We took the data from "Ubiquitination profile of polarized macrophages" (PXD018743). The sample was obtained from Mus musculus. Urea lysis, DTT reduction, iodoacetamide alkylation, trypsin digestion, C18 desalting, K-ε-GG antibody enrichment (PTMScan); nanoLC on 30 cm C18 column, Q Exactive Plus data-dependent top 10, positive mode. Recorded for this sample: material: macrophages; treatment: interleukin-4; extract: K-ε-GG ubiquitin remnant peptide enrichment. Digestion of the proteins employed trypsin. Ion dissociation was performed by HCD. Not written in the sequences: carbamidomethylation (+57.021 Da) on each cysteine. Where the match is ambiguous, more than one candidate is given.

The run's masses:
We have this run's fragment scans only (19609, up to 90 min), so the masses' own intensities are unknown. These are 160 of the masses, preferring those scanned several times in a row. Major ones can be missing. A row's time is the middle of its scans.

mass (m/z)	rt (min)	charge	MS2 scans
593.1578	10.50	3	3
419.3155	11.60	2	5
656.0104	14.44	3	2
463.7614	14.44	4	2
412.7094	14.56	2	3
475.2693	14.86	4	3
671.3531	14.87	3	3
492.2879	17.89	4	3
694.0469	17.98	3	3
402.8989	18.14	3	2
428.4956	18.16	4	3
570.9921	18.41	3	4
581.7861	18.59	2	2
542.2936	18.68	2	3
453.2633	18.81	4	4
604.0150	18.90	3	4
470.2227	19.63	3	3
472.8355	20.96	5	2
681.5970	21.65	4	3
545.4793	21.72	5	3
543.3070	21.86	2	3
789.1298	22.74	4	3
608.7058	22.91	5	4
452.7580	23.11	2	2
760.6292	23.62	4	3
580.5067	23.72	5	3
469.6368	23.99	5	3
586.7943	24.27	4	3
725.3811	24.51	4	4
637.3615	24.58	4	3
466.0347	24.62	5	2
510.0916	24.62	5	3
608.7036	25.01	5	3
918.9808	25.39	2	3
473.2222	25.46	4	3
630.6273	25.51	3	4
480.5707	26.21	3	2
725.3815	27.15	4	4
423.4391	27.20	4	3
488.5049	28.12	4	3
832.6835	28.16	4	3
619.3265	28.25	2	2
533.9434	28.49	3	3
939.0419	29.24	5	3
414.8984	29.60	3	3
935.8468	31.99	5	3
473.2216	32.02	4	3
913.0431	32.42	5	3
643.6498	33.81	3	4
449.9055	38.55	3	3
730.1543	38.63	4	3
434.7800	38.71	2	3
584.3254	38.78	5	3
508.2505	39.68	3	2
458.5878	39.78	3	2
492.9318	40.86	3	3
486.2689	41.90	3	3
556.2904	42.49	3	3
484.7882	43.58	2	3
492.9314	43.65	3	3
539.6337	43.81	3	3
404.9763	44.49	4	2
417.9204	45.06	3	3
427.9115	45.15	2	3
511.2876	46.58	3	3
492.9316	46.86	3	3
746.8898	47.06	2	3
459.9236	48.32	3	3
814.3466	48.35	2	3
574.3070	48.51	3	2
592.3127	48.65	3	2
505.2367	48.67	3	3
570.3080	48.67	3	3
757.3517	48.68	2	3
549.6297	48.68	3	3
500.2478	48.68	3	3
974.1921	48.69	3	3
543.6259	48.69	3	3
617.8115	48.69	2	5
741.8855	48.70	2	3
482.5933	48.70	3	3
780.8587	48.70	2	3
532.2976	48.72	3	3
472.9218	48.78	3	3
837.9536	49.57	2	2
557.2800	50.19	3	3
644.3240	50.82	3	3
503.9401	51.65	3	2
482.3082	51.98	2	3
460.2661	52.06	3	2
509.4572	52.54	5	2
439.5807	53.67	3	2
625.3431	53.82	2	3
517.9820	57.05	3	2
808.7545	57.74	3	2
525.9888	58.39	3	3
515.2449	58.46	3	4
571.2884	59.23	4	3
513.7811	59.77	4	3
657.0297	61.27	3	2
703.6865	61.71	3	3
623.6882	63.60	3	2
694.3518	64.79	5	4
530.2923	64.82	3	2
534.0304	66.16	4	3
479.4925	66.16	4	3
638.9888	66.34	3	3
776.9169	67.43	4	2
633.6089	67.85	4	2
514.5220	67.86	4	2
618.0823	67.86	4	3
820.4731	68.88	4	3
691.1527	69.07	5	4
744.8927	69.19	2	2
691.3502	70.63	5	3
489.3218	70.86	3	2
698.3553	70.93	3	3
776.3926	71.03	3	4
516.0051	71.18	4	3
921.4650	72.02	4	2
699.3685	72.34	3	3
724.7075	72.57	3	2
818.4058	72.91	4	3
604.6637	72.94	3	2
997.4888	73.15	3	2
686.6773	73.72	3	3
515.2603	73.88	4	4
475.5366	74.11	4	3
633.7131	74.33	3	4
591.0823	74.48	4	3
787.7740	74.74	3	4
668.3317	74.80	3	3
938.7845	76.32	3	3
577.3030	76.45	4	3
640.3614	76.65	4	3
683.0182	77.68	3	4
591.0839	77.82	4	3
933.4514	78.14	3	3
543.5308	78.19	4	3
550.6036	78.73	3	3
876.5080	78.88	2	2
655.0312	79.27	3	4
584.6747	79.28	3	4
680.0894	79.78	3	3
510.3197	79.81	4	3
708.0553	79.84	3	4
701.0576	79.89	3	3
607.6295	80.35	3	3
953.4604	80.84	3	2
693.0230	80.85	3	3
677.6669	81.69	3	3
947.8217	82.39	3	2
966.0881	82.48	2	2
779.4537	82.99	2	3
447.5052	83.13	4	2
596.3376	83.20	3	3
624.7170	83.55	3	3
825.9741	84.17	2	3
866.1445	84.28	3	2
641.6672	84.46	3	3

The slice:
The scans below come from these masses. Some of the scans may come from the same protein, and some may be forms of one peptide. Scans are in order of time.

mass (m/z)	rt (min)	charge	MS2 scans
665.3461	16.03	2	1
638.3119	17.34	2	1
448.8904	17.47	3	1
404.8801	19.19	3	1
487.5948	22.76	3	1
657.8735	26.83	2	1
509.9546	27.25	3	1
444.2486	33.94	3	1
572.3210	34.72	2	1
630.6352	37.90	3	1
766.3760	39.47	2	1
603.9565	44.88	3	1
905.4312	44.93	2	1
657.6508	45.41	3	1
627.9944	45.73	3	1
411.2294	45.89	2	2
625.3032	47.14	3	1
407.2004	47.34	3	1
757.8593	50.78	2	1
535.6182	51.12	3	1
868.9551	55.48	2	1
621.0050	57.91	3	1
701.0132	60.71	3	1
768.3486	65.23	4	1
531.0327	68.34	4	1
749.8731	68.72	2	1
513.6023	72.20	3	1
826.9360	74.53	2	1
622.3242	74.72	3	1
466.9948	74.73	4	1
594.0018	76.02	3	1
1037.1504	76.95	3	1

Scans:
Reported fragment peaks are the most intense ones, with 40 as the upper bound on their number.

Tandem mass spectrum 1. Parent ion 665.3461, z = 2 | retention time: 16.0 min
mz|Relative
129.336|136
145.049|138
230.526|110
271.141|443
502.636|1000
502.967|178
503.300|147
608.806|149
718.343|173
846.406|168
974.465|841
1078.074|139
ID: LK[GG]QQQQESAR
Reliability: 90%
From: Pre-mRNA-splicing regulator WTAP (Wtap, Q9ER69)
Fragment ions:
974.47: y_8
718.34: y_6
846.41: y_7
608.81: y_9²⁺

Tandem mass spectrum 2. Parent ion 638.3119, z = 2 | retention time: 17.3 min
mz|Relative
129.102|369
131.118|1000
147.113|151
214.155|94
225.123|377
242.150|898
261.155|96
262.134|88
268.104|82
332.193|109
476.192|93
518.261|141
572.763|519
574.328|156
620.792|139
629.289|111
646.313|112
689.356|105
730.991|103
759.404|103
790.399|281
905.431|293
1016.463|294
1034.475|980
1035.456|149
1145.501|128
ID: LQEDTDK[GG]ANK
Reliability: 99%
From: Nucleoprotein TPR (Tpr, F6ZDS4)
Fragment ions:
1034.48: y_8
242.15: b_2
572.76: y_9-H2O²⁺
225.12: b_2-NH3
129.10: y_1-H2O
1016.46: y_8-H2O
905.43: y_7
790.40: y_6
574.33: y_4
147.11: y_1
1145.50: y_9-NH3
332.19: y_3
689.36: y_5
261.16: y_2
214.16: a_2

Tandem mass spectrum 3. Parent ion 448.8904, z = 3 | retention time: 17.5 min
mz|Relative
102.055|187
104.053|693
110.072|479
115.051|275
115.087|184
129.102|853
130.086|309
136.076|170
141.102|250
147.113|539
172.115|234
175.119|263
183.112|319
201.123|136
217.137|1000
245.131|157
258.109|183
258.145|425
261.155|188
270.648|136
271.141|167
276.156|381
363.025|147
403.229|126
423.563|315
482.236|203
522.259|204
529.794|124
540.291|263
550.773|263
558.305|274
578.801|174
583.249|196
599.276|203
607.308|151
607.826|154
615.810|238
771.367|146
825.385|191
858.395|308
ID: MLK[GG]STAHADEK
Reliability: 99%
From: Macrophage colony-stimulating factor 1 receptor (Csf1r, P09581)
Fragment ions:
217.14: a_2
129.10: y_1-H2O
104.05: immonium M
147.11: y_1
110.07: immonium H
258.15: y_2-H2O
276.16: y_2
130.09: y_1-NH3
858.40: y_8
550.77: y_9²⁺
599.28: y_5
102.06: immonium E
245.13: b_2
607.31: y_10²⁺
771.37: y_7

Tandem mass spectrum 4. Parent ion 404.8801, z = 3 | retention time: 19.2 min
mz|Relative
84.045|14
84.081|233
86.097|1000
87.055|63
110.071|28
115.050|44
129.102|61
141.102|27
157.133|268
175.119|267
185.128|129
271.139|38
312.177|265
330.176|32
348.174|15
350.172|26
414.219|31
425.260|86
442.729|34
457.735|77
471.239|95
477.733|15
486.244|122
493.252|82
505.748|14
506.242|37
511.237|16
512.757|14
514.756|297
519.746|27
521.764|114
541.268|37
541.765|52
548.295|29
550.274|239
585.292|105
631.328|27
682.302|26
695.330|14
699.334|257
ID: LASK[GG]NCIHR
Reliability: 99%
From: Macrophage colony-stimulating factor 1 receptor (Csf1r, P09581) (or a close relative)
Fragment ions:
86.10: immonium L/I
514.76: y_7²⁺
157.13: a_2
175.12: y_1
312.18: y_2
699.33: y_5
550.27: y_8²⁺
185.13: b_2
585.29: y_4
471.24: y_6²⁺
425.26: y_3
87.06: immonium N
541.77: y_8-NH3²⁺
506.24: y_7-NH3²⁺
541.27: y_8-H2O²⁺
330.18: int. SK[GG]
110.07: immonium H
350.17: y_5²⁺
682.30: y_5-NH3
505.75: y_7-H2O²⁺

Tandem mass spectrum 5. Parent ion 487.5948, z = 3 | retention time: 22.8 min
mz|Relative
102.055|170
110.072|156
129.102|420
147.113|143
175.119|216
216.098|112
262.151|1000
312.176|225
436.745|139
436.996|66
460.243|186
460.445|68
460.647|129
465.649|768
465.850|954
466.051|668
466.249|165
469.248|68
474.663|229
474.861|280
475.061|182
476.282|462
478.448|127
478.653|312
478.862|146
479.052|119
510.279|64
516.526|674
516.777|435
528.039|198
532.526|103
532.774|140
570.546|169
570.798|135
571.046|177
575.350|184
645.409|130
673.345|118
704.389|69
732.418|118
ID: KK[GG]QEEEVSTLR
Reliability: 75%
Close rivals: K[GG]KQEEEVSTLR [15%]
Positional isomers that this scan does not fully resolve.
From: Max-like protein X (Mlx, O08609)
Fragment ions, taking the likeliest candidate:
476.28: y_4
175.12: y_1
575.35: y_5
102.06: immonium E
704.39: y_6

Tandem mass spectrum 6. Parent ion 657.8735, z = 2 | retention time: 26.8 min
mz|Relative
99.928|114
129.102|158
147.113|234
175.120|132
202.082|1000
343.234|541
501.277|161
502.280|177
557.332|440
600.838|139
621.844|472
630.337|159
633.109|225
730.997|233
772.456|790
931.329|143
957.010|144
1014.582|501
ID: SNVK[GG]IQSTPVK
Reliability: 99%
From: Ras-related protein Rab-1A (Rab1a, P62821)
Fragment ions:
202.08: b_2
772.46: y_7
343.23: y_3
557.33: y_9²⁺
147.11: y_1
129.10: y_1-H2O

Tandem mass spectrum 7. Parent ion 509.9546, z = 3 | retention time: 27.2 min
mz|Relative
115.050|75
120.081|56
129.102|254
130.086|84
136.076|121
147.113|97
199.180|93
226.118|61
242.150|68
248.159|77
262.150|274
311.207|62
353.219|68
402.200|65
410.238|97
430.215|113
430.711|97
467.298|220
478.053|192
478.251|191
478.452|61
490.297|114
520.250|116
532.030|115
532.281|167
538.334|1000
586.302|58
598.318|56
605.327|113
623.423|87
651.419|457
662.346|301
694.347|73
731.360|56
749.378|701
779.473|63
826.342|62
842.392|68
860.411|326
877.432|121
ID: KGPALAIQSGDK[GG]TK
Reliability: 99%
From: RNA-binding protein 14 (Rbm14, Q8C2Q3)
Fragment ions:
538.33: b_6
749.38: y_6
651.42: b_7
860.41: y_7-NH3
662.35: y_5
129.10: y_1-H2O
467.30: b_5
877.43: y_7
490.30: y_3
605.33: y_4
430.22: y_7-H2O²⁺
430.71: y_7-NH3²⁺
147.11: y_1
623.42: a_7
130.09: y_1-NH3
248.16: y_2
242.15: int. IQ
353.22: int. PALA
779.47: b_8
226.12: int. GPA
731.36: y_6-H2O

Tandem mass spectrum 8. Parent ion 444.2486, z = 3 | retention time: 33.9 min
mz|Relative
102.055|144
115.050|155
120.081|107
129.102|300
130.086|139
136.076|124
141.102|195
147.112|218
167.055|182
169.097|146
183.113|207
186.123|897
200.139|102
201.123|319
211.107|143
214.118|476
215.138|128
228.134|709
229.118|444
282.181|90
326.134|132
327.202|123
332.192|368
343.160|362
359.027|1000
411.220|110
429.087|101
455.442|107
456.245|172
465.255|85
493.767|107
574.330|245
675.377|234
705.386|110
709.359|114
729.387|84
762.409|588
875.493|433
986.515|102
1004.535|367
ID: INVELSTK[GG]GQK
Reliability: 99%
From: RNA-binding protein 14 (Rbm14, Q8C2Q3)
Fragment ions:
228.13: b_2
762.41: y_6
875.49: y_7
332.19: y_3
1004.54: y_8
343.16: int. NVE
129.10: y_1-H2O
574.33: y_4
675.38: y_5
147.11: y_1
456.25: b_4
102.06: immonium E
211.11: b_2-NH3
130.09: y_1-NH3
327.20: b_3
493.77: y_8-H2O²⁺
200.14: a_2

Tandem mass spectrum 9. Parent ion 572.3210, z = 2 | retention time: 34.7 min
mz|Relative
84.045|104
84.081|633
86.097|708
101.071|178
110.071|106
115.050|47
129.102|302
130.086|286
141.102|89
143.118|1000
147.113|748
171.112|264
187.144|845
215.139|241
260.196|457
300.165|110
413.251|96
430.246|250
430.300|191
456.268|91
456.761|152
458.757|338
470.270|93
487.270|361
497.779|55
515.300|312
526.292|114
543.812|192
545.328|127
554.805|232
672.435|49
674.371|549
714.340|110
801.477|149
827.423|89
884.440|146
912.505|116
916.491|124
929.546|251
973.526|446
ID: GLGK[GG]EDAVLK
Reliability: 99%
From: Macrophage colony-stimulating factor 1 receptor (Csf1r, P09581)
Fragment ions:
143.12: a_2
147.11: y_1
86.10: immonium L/I
84.08: immonium K-NH3
674.37: y_6
260.20: y_2
973.53: y_8
487.27: y_8²⁺
458.76: y_7²⁺
129.10: y_1-H2O
130.09: y_1-NH3
171.11: b_2
543.81: y_9²⁺
430.30: y_4
884.44: b_8
545.33: y_5
300.17: int. GK[GG]
714.34: b_6
84.05: immonium E-H2O
413.25: int. LGK[GG]
470.27: b_4

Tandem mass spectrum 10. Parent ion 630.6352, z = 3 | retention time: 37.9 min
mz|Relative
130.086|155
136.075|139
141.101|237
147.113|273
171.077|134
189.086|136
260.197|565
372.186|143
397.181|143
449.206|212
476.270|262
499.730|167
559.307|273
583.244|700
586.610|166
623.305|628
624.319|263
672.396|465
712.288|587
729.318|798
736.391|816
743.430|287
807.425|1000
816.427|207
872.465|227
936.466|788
ID: STAHADEK[GG]EALM[Oxidation]SELK
Reliability: 99%
From: Macrophage colony-stimulating factor 1 receptor (Csf1r, P09581)
Fragment ions:
807.43: y_7
736.39: y_6
936.47: y_8
583.24: b_6
623.31: y_5
712.29: b_7
260.20: y_2
743.43: y_7-CH4SO
559.31: y_5-CH4SO
147.11: y_1
476.27: y_4
872.47: y_8-CH4SO
130.09: y_1-NH3
397.18: b_4
372.19: int. EK[GG]
189.09: b_2
171.08: b_2-H2O

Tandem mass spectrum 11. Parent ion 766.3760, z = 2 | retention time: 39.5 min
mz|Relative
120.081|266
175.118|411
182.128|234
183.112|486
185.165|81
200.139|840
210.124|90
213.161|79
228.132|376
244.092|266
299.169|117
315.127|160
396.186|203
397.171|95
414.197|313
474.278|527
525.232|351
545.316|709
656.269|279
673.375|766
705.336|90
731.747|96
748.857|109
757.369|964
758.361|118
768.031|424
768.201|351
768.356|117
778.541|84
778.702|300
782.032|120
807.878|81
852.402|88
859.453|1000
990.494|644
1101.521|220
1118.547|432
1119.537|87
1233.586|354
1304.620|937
ID: QVADQMWQAGK[GG]R
Reliability: 99%
From: Protein YIPF3 (Yipf3, Q3UDR8)
Fragment ions:
859.45: y_6
757.37: precursor-H2O²⁺
1304.62: y_10
200.14: a_2
673.38: y_5
545.32: y_4
990.49: y_7
474.28: y_3
1118.55: y_8
175.12: y_1
228.13: b_2
1233.59: y_9
525.23: b_5-NH3
414.20: b_4
656.27: b_6-NH3
244.09: int. DQ
1101.52: y_8-NH3
396.19: b_4-H2O
299.17: b_3
397.17: b_4-NH3
210.12: b_2-H2O

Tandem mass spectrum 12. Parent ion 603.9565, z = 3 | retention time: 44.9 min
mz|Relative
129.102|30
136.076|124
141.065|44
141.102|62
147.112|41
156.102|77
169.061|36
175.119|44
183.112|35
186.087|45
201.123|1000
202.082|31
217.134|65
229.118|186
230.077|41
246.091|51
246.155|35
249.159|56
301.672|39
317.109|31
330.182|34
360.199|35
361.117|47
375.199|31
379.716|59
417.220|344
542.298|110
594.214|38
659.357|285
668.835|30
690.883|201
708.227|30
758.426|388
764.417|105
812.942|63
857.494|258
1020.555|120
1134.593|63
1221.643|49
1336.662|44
ID: DIMNDSNYVVK[GG]GNAR
Reliability: 99%
From: Macrophage colony-stimulating factor 1 receptor (Csf1r, P09581)
Fragment ions:
201.12: a_2
758.43: y_6
417.22: y_4
659.36: y_5
857.49: y_7
229.12: b_2
136.08: immonium Y
1020.56: y_8
1134.59: y_9
379.72: y_6²⁺
246.09: int. MN
1221.64: y_10
361.12: int. MND
186.09: int. NA
175.12: y_1
1336.66: y_11
230.08: int. ND
246.16: y_2
360.20: y_3
330.18: y_5²⁺
317.11: int. NDS
202.08: int. SN
668.84: y_11²⁺

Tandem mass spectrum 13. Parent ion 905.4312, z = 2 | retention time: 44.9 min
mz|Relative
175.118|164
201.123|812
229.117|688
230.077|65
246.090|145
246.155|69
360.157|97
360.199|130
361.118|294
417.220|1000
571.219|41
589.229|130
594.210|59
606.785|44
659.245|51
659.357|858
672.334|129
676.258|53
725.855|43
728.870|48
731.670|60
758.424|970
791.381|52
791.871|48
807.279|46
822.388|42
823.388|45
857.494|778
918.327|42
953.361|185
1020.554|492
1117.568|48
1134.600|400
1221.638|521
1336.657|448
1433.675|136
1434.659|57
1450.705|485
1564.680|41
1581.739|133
Same neutral mass as scan 12, at another charge and at about the same time. The peaks in common include scan 12's y_4, y_5, y_6, y_7, y_8, y_9, y_10 and y_11.
ID: DIMNDSNYVVK[GG]GNAR
Reliability: 99%
From: Macrophage colony-stimulating factor 1 receptor (Csf1r, P09581)
Fragment ions:
417.22: y_4
758.42: y_6
659.36: y_5
201.12: a_2
857.49: y_7
229.12: b_2
1221.64: y_10
1020.55: y_8
1450.71: y_12
1336.66: y_11
1134.60: y_9
361.12: int. MND
953.36: b_8
175.12: y_1
246.09: int. MN
1433.68: y_12-NH3
1581.74: y_13
360.20: y_3
589.23: b_5
360.16: b_3
246.16: y_2
230.08: int. ND
676.26: b_6
791.38: y_13²⁺
1117.57: y_9-NH3
725.86: y_12²⁺
571.22: b_5-H2O

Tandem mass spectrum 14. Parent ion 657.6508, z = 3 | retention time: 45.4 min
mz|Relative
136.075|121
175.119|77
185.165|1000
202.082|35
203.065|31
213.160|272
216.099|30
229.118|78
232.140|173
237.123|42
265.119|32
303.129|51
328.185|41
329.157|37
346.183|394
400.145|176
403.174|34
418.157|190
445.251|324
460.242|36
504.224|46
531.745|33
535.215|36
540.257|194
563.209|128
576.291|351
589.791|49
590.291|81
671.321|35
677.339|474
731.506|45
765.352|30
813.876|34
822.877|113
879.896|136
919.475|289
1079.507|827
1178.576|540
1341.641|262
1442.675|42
ID: VLDSNTYVCK[GG]TMVNGR
Reliability: 99%
From: Macrophage colony-stimulating factor 1 receptor (Csf1r, P09581)
Fragment ions:
185.17: a_2
1079.51: y_8
1178.58: y_9
677.34: y_6
346.18: y_3
576.29: y_5
445.25: y_4
919.48: y_7
213.16: b_2
1341.64: y_10
540.26: y_8²⁺
418.16: int. DSNT
232.14: y_2
879.90: y_14²⁺
136.08: immonium Y
229.12: int. LD
175.12: y_1
303.13: int. SNT
589.79: y_9²⁺
504.22: int. CK[GG]T
1442.68: y_11
237.12: int. TY-CO
328.19: b_3
329.16: y_3-NH3
460.24: y_7²⁺
671.32: y_10²⁺
202.08: int. SN
403.17: int. CK[GG]
813.88: y_13-NH3²⁺
531.75: y_8-NH3²⁺
265.12: int. TY
203.07: int. DS
216.10: int. NT

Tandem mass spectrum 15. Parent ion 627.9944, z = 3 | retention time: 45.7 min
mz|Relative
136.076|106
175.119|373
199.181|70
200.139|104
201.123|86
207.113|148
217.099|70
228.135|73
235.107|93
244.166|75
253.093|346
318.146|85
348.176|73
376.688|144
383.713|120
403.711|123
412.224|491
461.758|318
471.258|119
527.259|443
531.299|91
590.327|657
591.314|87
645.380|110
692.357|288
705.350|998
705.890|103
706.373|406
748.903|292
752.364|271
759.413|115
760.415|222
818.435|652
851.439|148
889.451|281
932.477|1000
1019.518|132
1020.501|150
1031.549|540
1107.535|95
ID: HDLSGK[GG]VVNIDTNSLR
Reliability: 99%
From: Nuclear receptor coactivator 3 (Ncoa3, O09000)
Fragment ions:
932.48: y_8
705.35: y_6
590.33: y_5
818.44: y_7
1031.55: y_9
175.12: y_1
253.09: b_2
752.36: b_6
851.44: b_7
376.69: b_6²⁺
200.14: int. NI-CO
201.12: int. LS
228.14: int. NI

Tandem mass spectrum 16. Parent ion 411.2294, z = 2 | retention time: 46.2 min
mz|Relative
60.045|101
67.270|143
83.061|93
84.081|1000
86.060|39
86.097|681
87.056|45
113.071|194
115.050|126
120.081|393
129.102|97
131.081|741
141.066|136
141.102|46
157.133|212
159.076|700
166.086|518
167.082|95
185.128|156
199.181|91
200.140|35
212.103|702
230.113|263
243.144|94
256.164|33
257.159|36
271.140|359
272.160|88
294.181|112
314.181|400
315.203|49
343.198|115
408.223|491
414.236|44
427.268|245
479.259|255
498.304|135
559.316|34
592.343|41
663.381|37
ID: unknown

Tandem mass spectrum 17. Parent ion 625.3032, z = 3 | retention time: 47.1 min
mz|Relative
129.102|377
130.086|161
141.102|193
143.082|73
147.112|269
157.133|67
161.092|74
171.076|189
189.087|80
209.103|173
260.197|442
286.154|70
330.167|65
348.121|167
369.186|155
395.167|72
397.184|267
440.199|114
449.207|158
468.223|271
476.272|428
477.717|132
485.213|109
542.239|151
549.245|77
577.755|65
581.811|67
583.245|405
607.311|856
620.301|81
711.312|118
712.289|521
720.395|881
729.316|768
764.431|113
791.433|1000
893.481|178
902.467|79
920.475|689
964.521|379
Against scan 10, this peptide measures about 16.00 Da lighter. Shared peaks include that scan's b_2, b_4, b_6, b_7, y_1, y_2 and y_4. Shifted by that mass: scan 10's y_5 to 607.31, y_6 to 720.40, y_7 to 791.43, y_8 to 920.48.
ID: STAHADEK[GG]EALMSELK
Reliability: 99%
From: Macrophage colony-stimulating factor 1 receptor (Csf1r, P09581)
Fragment ions:
791.43: y_7
720.40: y_6
607.31: y_5
920.48: y_8
712.29: b_7
260.20: y_2
476.27: y_4
583.25: b_6
129.10: y_1-H2O
468.22: b_5
147.11: y_1
397.18: b_4
171.08: b_2-H2O
209.10: int. AH
348.12: int. MSE
130.09: y_1-NH3
369.19: a_4
542.24: b_9²⁺
477.72: b_8²⁺
189.09: b_2
902.47: y_8-H2O
161.09: a_2
395.17: int. AHAD
581.81: y_9²⁺
577.76: b_10²⁺
330.17: int. SEL

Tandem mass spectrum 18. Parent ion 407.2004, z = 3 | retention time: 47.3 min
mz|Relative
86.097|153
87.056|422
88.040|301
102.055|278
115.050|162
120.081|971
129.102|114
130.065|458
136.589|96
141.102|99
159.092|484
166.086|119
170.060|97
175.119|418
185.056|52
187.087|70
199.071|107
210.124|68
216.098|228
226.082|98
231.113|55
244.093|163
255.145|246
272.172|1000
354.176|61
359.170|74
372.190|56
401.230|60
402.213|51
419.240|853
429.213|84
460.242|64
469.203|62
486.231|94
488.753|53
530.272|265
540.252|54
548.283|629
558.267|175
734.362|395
ID: NEK[GG]WEFPR
Reliability: 99%
From: Macrophage colony-stimulating factor 1 receptor (Csf1r, P09581)
Fragment ions:
272.17: y_2
120.08: immonium F
419.24: y_3
548.28: y_4
159.09: immonium W
87.06: a_1
175.12: y_1
734.36: y_5
102.06: immonium E
530.27: y_4-H2O
255.15: y_2-NH3
216.10: a_2
558.27: int. EK[GG]W
244.09: b_2
226.08: b_2-H2O
136.59: y_2²⁺
486.23: b_3
359.17: y_5-NH3²⁺
210.12: y_3²⁺
469.20: b_3-NH3
354.18: int. EK[GG]-H2O
401.23: y_3-H2O
372.19: int. EK[GG]
488.75: y_6²⁺
402.21: y_3-NH3

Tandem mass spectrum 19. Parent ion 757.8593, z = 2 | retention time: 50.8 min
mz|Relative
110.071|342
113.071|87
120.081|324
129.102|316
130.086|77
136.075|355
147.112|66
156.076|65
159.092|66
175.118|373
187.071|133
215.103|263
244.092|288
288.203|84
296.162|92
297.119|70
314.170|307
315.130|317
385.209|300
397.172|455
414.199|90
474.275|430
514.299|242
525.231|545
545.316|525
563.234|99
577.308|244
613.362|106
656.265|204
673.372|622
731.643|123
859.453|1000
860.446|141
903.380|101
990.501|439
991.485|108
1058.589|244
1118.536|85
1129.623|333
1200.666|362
Against scan 11, this peptide measures about 17.03 Da lighter. The peaks in common include that scan's y_1, y_3, y_4, y_5, y_6, y_7 and y_8. Moved by the same mass: scan 11's b_4 to 397.17.
ID: [Gln->pyro-Glu]-QVADQMWQAGK[GG]R
Reliability: 99%
From: Protein YIPF3 (Yipf3, Q3UDR8)
Fragment ions:
859.45: y_6
673.37: y_5
525.23: b_5
545.32: y_4
397.17: b_4
990.50: y_7
474.28: y_3
175.12: y_1
315.13: int. ADQ
244.09: int. DQ
656.27: b_6
187.07: int. AD
414.20: int. VADQ
1118.54: y_8
159.09: immonium W

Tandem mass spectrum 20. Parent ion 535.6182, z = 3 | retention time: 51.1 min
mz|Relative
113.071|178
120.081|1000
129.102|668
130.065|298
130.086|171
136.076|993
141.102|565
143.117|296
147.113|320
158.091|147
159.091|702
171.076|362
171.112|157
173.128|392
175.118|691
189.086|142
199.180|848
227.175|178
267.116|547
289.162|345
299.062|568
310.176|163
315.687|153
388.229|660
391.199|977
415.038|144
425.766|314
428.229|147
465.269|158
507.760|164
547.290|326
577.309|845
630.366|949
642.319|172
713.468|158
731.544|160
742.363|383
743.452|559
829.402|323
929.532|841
ID: ESTSTGIWLK[GG]VNR
Reliability: 99%
From: Macrophage colony-stimulating factor 1 receptor (Csf1r, P09581)
Fragment ions:
630.37: y_4
929.53: y_6
159.09: immonium W
175.12: y_1
388.23: y_3
743.45: y_5
289.16: y_2
465.27: y_6²⁺
315.69: y_4²⁺
158.09: y_1-NH3
189.09: a_2

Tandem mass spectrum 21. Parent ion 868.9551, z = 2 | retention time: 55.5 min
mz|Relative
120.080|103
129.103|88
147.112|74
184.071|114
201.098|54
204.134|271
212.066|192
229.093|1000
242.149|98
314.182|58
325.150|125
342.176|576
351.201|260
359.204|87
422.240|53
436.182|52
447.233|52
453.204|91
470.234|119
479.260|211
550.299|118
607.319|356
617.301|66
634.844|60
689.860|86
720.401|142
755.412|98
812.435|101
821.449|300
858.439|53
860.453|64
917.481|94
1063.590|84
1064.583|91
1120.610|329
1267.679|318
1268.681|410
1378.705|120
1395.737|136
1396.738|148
ID: NNLQFGK[GG]TLGAGAFGK
Reliability: 99%
From: Macrophage colony-stimulating factor 1 receptor (Csf1r, P09581)
Fragment ions:
229.09: b_2
342.18: b_3
1268.68: y_12 13C
607.32: y_7
1120.61: y_11
1267.68: y_12
821.45: y_9
204.13: y_2
351.20: y_3
479.26: y_5
212.07: b_2-NH3
1396.74: y_13 13C
720.40: y_8
1395.74: y_13
325.15: b_3-NH3
1378.71: y_13-NH3
470.23: b_4
550.30: y_6
120.08: immonium F
242.15: int. LQ
453.20: b_4-NH3
129.10: y_1-H2O
689.86: y_13-NH3²⁺
1063.59: y_10
147.11: y_1
617.30: b_5
314.18: a_3
201.10: a_2
422.24: y_4
447.23: int. FGK[GG]

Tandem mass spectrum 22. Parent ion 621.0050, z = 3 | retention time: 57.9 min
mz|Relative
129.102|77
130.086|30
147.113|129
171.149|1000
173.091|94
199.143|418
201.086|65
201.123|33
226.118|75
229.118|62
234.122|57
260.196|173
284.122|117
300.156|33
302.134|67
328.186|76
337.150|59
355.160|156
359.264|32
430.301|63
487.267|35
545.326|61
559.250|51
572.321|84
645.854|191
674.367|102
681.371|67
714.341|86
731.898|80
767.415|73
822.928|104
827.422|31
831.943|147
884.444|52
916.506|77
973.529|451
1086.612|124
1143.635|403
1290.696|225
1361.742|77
Compared with scan 9, the neutral mass is about 717.37 Da heavier. Recurring here: that scan's y_1, y_2, y_4, y_5, y_6, y_8 and y_8²⁺.
ID: VVEATAFGLGK[GG]EDAVLK
Reliability: 99%
From: Macrophage colony-stimulating factor 1 receptor (Csf1r, P09581)
Fragment ions:
171.15: a_2
973.53: y_8
199.14: b_2
1143.64: y_10
1290.70: y_11
645.85: y_11²⁺
260.20: y_2
831.94: y_15²⁺
147.11: y_1
1086.61: y_9
284.12: int. EAT-H2O
822.93: y_15-H2O²⁺
674.37: y_6
173.09: int. AT
572.32: y_10²⁺
731.90: y_13²⁺
129.10: y_1-H2O
1361.74: y_12
916.51: y_7
328.19: b_3
767.42: y_14²⁺
302.13: int. EAT
681.37: y_12²⁺
201.09: int. EA
430.30: y_4
229.12: int. VE
545.33: y_5
487.27: y_8²⁺
201.12: int. VE-CO
300.16: int. VEA
359.26: y_3
130.09: y_1-NH3

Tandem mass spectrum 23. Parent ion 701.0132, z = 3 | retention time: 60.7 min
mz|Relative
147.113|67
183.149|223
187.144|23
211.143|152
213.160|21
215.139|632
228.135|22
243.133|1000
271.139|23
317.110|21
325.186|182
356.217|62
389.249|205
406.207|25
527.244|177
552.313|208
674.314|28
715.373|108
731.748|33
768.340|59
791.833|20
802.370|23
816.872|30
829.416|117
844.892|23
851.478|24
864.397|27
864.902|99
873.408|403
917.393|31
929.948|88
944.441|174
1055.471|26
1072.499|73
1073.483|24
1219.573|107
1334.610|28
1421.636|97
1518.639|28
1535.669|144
ID: LEIPLNSDFQDNYYK[GG]K
Reliability: 99%
From: Macrophage colony-stimulating factor 1 receptor (Csf1r, P09581)
Fragment ions:
243.13: b_2
215.14: a_2
873.41: y_13²⁺
183.15: int. IP-CO
552.31: y_3
389.25: y_2
325.19: int. PLN
527.24: int. PLNSD
944.44: y_6
211.14: int. IP
1535.67: y_11
829.42: y_5
715.37: y_4
1219.57: y_8
864.90: y_13-NH3²⁺
1421.64: y_10
929.95: y_14²⁺
1072.50: y_7
147.11: y_1
356.22: b_3
768.34: y_11²⁺
1518.64: y_11-NH3
1334.61: y_9
674.31: int. PLNSDF
864.40: y_13-H2O²⁺
1055.47: y_7-NH3
406.21: int. YK[GG]
228.14: int. LN
317.11: int. NSD

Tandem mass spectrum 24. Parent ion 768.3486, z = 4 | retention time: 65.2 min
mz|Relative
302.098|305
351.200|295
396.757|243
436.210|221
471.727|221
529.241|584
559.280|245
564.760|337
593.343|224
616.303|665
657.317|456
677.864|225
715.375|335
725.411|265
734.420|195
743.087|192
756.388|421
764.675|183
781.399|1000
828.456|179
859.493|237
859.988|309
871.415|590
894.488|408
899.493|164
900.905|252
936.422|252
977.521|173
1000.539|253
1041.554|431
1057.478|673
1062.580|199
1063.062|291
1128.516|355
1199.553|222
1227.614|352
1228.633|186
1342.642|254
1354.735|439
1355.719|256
ID: LREEEVDADAAAAEEEDGEFLGMK[GG]GFK
Reliability: 90%
From: Protein YIPF3 (Yipf3, Q3UDR8)
Fragment ions:
781.40: y_6
1057.48: b_9
871.42: b_7
529.24: b_9²⁺
657.32: b_5
1041.55: y_8
756.39: b_6
894.49: y_7
1128.52: b_10
1227.61: y_10
564.76: b_10²⁺
302.10: int. DAD
351.20: y_3
1342.64: y_11
900.91: y_15²⁺
936.42: y_16²⁺
593.34: y_4
1199.55: b_11
436.21: b_7²⁺
471.73: b_8²⁺
Likely co-fragmented peptide: RPEKPVLQGLTFTLHPGTVTALVGPNGSGK, charge 4, m/z 768.68; its peaks: y_6 559.28, y_7 616.30, y_8 715.38, y_9 828.46, y_10 899.49, y_11 1000.54, y_15 1354.74

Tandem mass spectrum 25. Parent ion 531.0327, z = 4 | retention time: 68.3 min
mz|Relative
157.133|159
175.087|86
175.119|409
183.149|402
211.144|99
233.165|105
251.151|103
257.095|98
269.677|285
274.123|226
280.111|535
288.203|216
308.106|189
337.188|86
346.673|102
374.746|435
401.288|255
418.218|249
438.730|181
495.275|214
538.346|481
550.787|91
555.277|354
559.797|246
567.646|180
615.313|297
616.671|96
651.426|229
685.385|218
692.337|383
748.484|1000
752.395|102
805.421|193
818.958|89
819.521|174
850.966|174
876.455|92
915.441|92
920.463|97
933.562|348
ID: ICFLM[Oxidation]AHDALNAPLHILR
Reliability: 99%
From: Zinc finger ZZ-type and EF-hand domain-containing protein 1 (Zzef1, Q5SSH7)
Fragment ions:
748.48: y_6
280.11: int. CF-CO
538.35: y_4
374.75: y_6²⁺
175.12: y_1
183.15: int. PL-CO
933.56: y_8
269.68: y_4²⁺
401.29: y_3
651.43: y_5
274.12: b_2
685.39: y_12²⁺
288.20: y_2
308.11: int. CF
567.65: y_15³⁺
850.97: y_15²⁺
819.52: y_7
251.15: int. LH
211.14: int. PL
616.67: y_16³⁺

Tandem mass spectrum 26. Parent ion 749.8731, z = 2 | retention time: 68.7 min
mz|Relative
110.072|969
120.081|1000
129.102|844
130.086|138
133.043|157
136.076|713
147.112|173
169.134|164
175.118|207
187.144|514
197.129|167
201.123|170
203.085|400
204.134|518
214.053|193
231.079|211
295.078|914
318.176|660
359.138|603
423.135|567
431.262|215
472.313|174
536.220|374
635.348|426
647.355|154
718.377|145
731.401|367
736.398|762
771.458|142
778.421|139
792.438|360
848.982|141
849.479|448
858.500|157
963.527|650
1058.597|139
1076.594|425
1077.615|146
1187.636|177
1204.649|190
ID: M[Oxidation]M[Oxidation]QINLTGFLNGK
Reliability: 99%
From: Serine/arginine repetitive matrix protein 1 (Srrm1, Q52KI8)
Fragment ions:
120.08: immonium F
295.08: b_2
129.10: y_1-H2O
736.40: y_7
318.18: y_3
963.53: y_9
359.14: b_3-CH4SO
423.14: b_3
204.13: y_2
849.48: y_8
635.35: y_6
1076.59: y_10
536.22: b_4
431.26: y_4
231.08: b_2-CH4SO
1204.65: y_11
1187.64: y_11-NH3
147.11: y_1
718.38: y_7-H2O
1058.60: y_10-H2O
130.09: y_1-NH3

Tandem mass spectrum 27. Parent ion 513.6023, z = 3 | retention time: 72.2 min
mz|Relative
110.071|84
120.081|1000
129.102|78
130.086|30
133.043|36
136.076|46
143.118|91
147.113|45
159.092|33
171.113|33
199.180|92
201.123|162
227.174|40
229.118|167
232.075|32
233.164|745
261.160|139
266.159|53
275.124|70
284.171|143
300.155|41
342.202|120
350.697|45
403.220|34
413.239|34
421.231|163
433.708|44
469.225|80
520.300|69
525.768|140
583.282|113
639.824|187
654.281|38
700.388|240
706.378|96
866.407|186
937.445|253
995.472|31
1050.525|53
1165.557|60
ID: LFLDCLKEFPEK
Reliability: 75%
From: Protein zer-1 homolog (Zer1, Q80ZJ6), if the peptide is right
Fragment ions:
120.08: immonium F
233.16: a_2
639.82: y_10²⁺
229.12: int. LD
201.12: int. LD-CO
525.77: y_8²⁺
261.16: b_2
583.28: y_9²⁺
129.10: y_1-H2O
1165.56: y_9
1050.53: y_8
147.11: y_1
133.04: immonium C(cam)
130.09: y_1-NH3

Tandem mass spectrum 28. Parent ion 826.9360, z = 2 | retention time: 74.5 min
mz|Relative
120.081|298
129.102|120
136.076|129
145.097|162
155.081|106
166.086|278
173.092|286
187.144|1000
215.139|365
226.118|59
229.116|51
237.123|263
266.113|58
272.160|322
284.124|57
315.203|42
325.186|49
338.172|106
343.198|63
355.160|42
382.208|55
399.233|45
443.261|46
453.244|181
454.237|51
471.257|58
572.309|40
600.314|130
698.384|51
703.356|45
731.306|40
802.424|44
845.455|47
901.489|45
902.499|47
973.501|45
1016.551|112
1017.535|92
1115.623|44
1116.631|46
ID: TLGAGAFGK[GG]VVEATAF
Reliability: 99%
From: Macrophage colony-stimulating factor 1 receptor (Csf1r, P09581)
Fragment ions:
187.14: a_2
215.14: b_2
272.16: b_3
120.08: immonium F
173.09: int. AT
166.09: y_1
237.12: y_2
453.24: b_6-H2O
145.10: int. AT-CO
600.31: b_7-H2O
1016.55: b_10
155.08: int. AT-H2O
338.17: y_3
1017.54: y_9-H2O
343.20: b_4
471.26: b_6
382.21: b_5-H2O
229.12: int. VE
325.19: b_4-H2O
1116.63: b_11 13C
443.26: a_6
399.23: int. GK[GG]V
1115.62: b_11
315.20: a_4

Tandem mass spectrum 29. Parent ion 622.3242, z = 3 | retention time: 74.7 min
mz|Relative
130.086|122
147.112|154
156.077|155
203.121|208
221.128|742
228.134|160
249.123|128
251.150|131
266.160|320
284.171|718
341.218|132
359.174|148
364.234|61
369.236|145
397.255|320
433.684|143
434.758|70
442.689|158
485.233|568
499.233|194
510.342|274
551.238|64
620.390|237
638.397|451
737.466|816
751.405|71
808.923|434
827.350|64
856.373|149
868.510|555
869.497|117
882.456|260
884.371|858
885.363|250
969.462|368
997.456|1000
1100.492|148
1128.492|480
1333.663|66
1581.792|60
ID: TFDRFCGLMVQLLHK
Reliability: 99%
From: Ribosomal RNA small subunit methyltransferase NEP1 (Emg1, O35130)
Fragment ions:
997.46: b_8
884.37: b_7
737.47: y_6
221.13: a_2
284.17: y_2
868.51: y_7
1128.49: b_9
638.40: y_5
808.92: y_13²⁺
969.46: a_8
266.16: y_2-H2O
397.26: y_3
510.34: y_4
882.46: y_14²⁺
499.23: b_8²⁺
228.13: int. VQ
442.69: b_7²⁺
147.11: y_1
856.37: a_7
359.17: int. MVQ
369.24: y_6²⁺
433.68: b_7-H2O²⁺
341.22: int. VQL
251.15: int. LH
249.12: b_2
130.09: y_1-NH3
751.41: y_12²⁺
434.76: y_7²⁺
827.35: b_6
364.23: int. LLH
1581.79: b_13

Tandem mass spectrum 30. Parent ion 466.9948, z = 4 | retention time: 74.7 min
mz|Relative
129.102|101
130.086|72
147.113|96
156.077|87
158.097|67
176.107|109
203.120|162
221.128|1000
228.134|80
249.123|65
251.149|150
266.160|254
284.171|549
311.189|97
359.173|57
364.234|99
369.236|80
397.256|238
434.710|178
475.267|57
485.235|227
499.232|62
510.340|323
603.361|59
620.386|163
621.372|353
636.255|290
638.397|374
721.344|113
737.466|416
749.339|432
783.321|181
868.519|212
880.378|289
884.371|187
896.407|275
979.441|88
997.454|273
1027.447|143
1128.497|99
Same neutral mass as scan 29, at another charge and at about the same time. Shared peaks include scan 29's b_9, y_1, y_2, y_3, y_4, y_5, y_6 and y_6²⁺.
ID: TFDRFCGLMVQLLHK
Reliability: 99%
From: Ribosomal RNA small subunit methyltransferase NEP1 (Emg1, O35130)
Fragment ions:
221.13: a_2
284.17: y_2
737.47: y_6
638.40: y_5
621.37: y_5-NH3
510.34: y_4
997.45: b_8
266.16: y_2-H2O
397.26: y_3
884.37: b_7
251.15: int. LH
129.10: y_1-H2O
1128.50: b_9
364.23: int. LLH
311.19: y_5-NH3²⁺
147.11: y_1
979.44: b_8-H2O
369.24: y_6²⁺
228.13: int. VQ
130.09: y_1-NH3
249.12: b_2
499.23: b_8²⁺
359.17: int. MVQ

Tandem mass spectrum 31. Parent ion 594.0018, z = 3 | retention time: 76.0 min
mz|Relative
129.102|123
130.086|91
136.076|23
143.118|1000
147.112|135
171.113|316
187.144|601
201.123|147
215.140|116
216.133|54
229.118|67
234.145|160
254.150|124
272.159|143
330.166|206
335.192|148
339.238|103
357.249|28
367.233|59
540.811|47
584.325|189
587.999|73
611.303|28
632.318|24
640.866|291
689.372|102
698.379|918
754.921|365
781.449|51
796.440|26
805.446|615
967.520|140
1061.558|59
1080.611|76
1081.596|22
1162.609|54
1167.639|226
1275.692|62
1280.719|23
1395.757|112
ID: K[GG]RTHRSLSSLLDPR
Reliability: 80%
From: Transmembrane protein 71 (Tmem71, Q149F5), if the peptide is right
Fragment ions:
754.92: b_12²⁺
640.87: b_10²⁺
1167.64: b_9
584.33: b_9²⁺
1080.61: b_8
588.00: precursor-H2O³⁺
540.81: b_8²⁺
1280.72: b_10

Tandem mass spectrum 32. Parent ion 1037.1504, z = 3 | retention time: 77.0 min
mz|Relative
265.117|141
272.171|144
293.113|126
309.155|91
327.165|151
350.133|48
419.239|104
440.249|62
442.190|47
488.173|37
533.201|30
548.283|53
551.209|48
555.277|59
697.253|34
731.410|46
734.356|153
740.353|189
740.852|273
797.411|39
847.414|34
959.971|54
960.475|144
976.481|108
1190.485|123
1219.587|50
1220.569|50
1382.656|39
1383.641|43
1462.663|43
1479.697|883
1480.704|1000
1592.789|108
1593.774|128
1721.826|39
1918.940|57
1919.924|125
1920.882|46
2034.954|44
ID: YEGNSYTFIDPTQLPYNEK[GG]WEFPR selected as M+1
Reliability: 90%
Close rivals: YEGNSYTFIDPTQ[Deamidated]LPYNEK[GG]WEFPR [5%]
A deamidated peptide is hard to tell from a heavier isotope of the unmodified one.
From: Macrophage colony-stimulating factor 1 receptor (Csf1r, P09581)
Fragment ions, taking the likeliest candidate:
1480.70: y_10 13C
1479.70: y_10
740.85: y_10²⁺ 13C
740.35: y_10²⁺
734.36: y_5
327.17: int. PTQ
272.17: y_2
960.48: y_14²⁺ 13C
265.12: a_2
293.11: b_2
1190.49: b_10
1592.79: y_11
419.24: y_3
309.16: int. PTQ-H2O
440.25: int. PTQL
1918.94: y_14
959.97: y_14²⁺
548.28: y_4
1219.59: y_8
350.13: b_3
551.21: b_5
442.19: int. DPTQ
1462.66: y_10-NH3
1382.66: y_9
697.25: b_6-NH3
533.20: b_5-H2O

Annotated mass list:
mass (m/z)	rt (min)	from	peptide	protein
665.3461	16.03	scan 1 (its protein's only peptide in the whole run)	LK[GG]QQQQESAR	Wtap (rests on one peptide)
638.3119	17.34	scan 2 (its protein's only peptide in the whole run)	LQEDTDK[GG]ANK	Tpr (rests on one peptide)
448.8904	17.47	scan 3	MLK[GG]STAHADEK	Csf1r
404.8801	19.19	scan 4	LASK[GG]NCIHR	Csf1r (or a close relative)
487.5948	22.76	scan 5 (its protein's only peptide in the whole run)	KK[GG]QEEEVSTLR (site uncertain)	Mlx (rests on one peptide)
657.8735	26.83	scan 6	SNVK[GG]IQSTPVK	Rab1a
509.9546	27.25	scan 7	KGPALAIQSGDK[GG]TK	Rbm14
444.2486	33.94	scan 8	INVELSTK[GG]GQK	Rbm14
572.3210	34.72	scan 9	GLGK[GG]EDAVLK	Csf1r
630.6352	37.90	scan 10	STAHADEK[GG]EALM[Oxidation]SELK	Csf1r
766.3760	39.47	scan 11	QVADQMWQAGK[GG]R	Yipf3
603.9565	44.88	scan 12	DIMNDSNYVVK[GG]GNAR	Csf1r
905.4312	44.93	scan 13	DIMNDSNYVVK[GG]GNAR	Csf1r
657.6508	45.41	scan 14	VLDSNTYVCK[GG]TMVNGR	Csf1r
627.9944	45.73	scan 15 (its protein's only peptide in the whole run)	HDLSGK[GG]VVNIDTNSLR	Ncoa3 (rests on one peptide)
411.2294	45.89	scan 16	not assigned	-
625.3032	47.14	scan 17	STAHADEK[GG]EALMSELK	Csf1r
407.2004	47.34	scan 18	NEK[GG]WEFPR	Csf1r
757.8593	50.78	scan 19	[Gln->pyro-Glu]-QVADQMWQAGK[GG]R	Yipf3
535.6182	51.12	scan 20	ESTSTGIWLK[GG]VNR	Csf1r
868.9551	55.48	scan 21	NNLQFGK[GG]TLGAGAFGK	Csf1r
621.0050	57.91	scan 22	VVEATAFGLGK[GG]EDAVLK	Csf1r
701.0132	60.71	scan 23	LEIPLNSDFQDNYYK[GG]K	Csf1r
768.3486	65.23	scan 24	LREEEVDADAAAAEEEDGEFLGMK[GG]GFK	Yipf3
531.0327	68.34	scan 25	ICFLM[Oxidation]AHDALNAPLHILR	Zzef1
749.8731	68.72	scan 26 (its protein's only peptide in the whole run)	M[Oxidation]M[Oxidation]QINLTGFLNGK	Srrm1 (rests on one peptide)
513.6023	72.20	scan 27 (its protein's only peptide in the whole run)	LFLDCLKEFPEK (uncertain)	Zer1, if the peptide is right (rests on one peptide)
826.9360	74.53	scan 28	TLGAGAFGK[GG]VVEATAF	Csf1r
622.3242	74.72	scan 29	TFDRFCGLMVQLLHK	Emg1
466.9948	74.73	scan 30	TFDRFCGLMVQLLHK	Emg1
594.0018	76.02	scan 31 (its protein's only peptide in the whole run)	K[GG]RTHRSLSSLLDPR (uncertain)	Tmem71, if the peptide is right (rests on one peptide)
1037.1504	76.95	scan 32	YEGNSYTFIDPTQLPYNEK[GG]WEFPR selected as M+1	Csf1r

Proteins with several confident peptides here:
- Scans 3, 4, 9, 10, 12, 13, 14, 17, 18, 20, 21, 22, 23, 28 and 32: 13 peptides of Macrophage colony-stimulating factor 1 receptor (Csf1r, P09581). These scans cover residues 169-197, 244-259, 554-610, 615-633, 767-775 and 800-814 of its 977 residues. 1 of the peptides could also come from a close relative.
- Scans 7 and 8: 2 peptides of RNA-binding protein 14 (Rbm14, Q8C2Q3). These scans cover residues 142-166 of its 669 residues.
- Scans 11, 19 and 24: 2 peptides of Protein YIPF3 (Yipf3, Q3UDR8). These scans cover residues 57-83 and 89-100 of its 347 residues.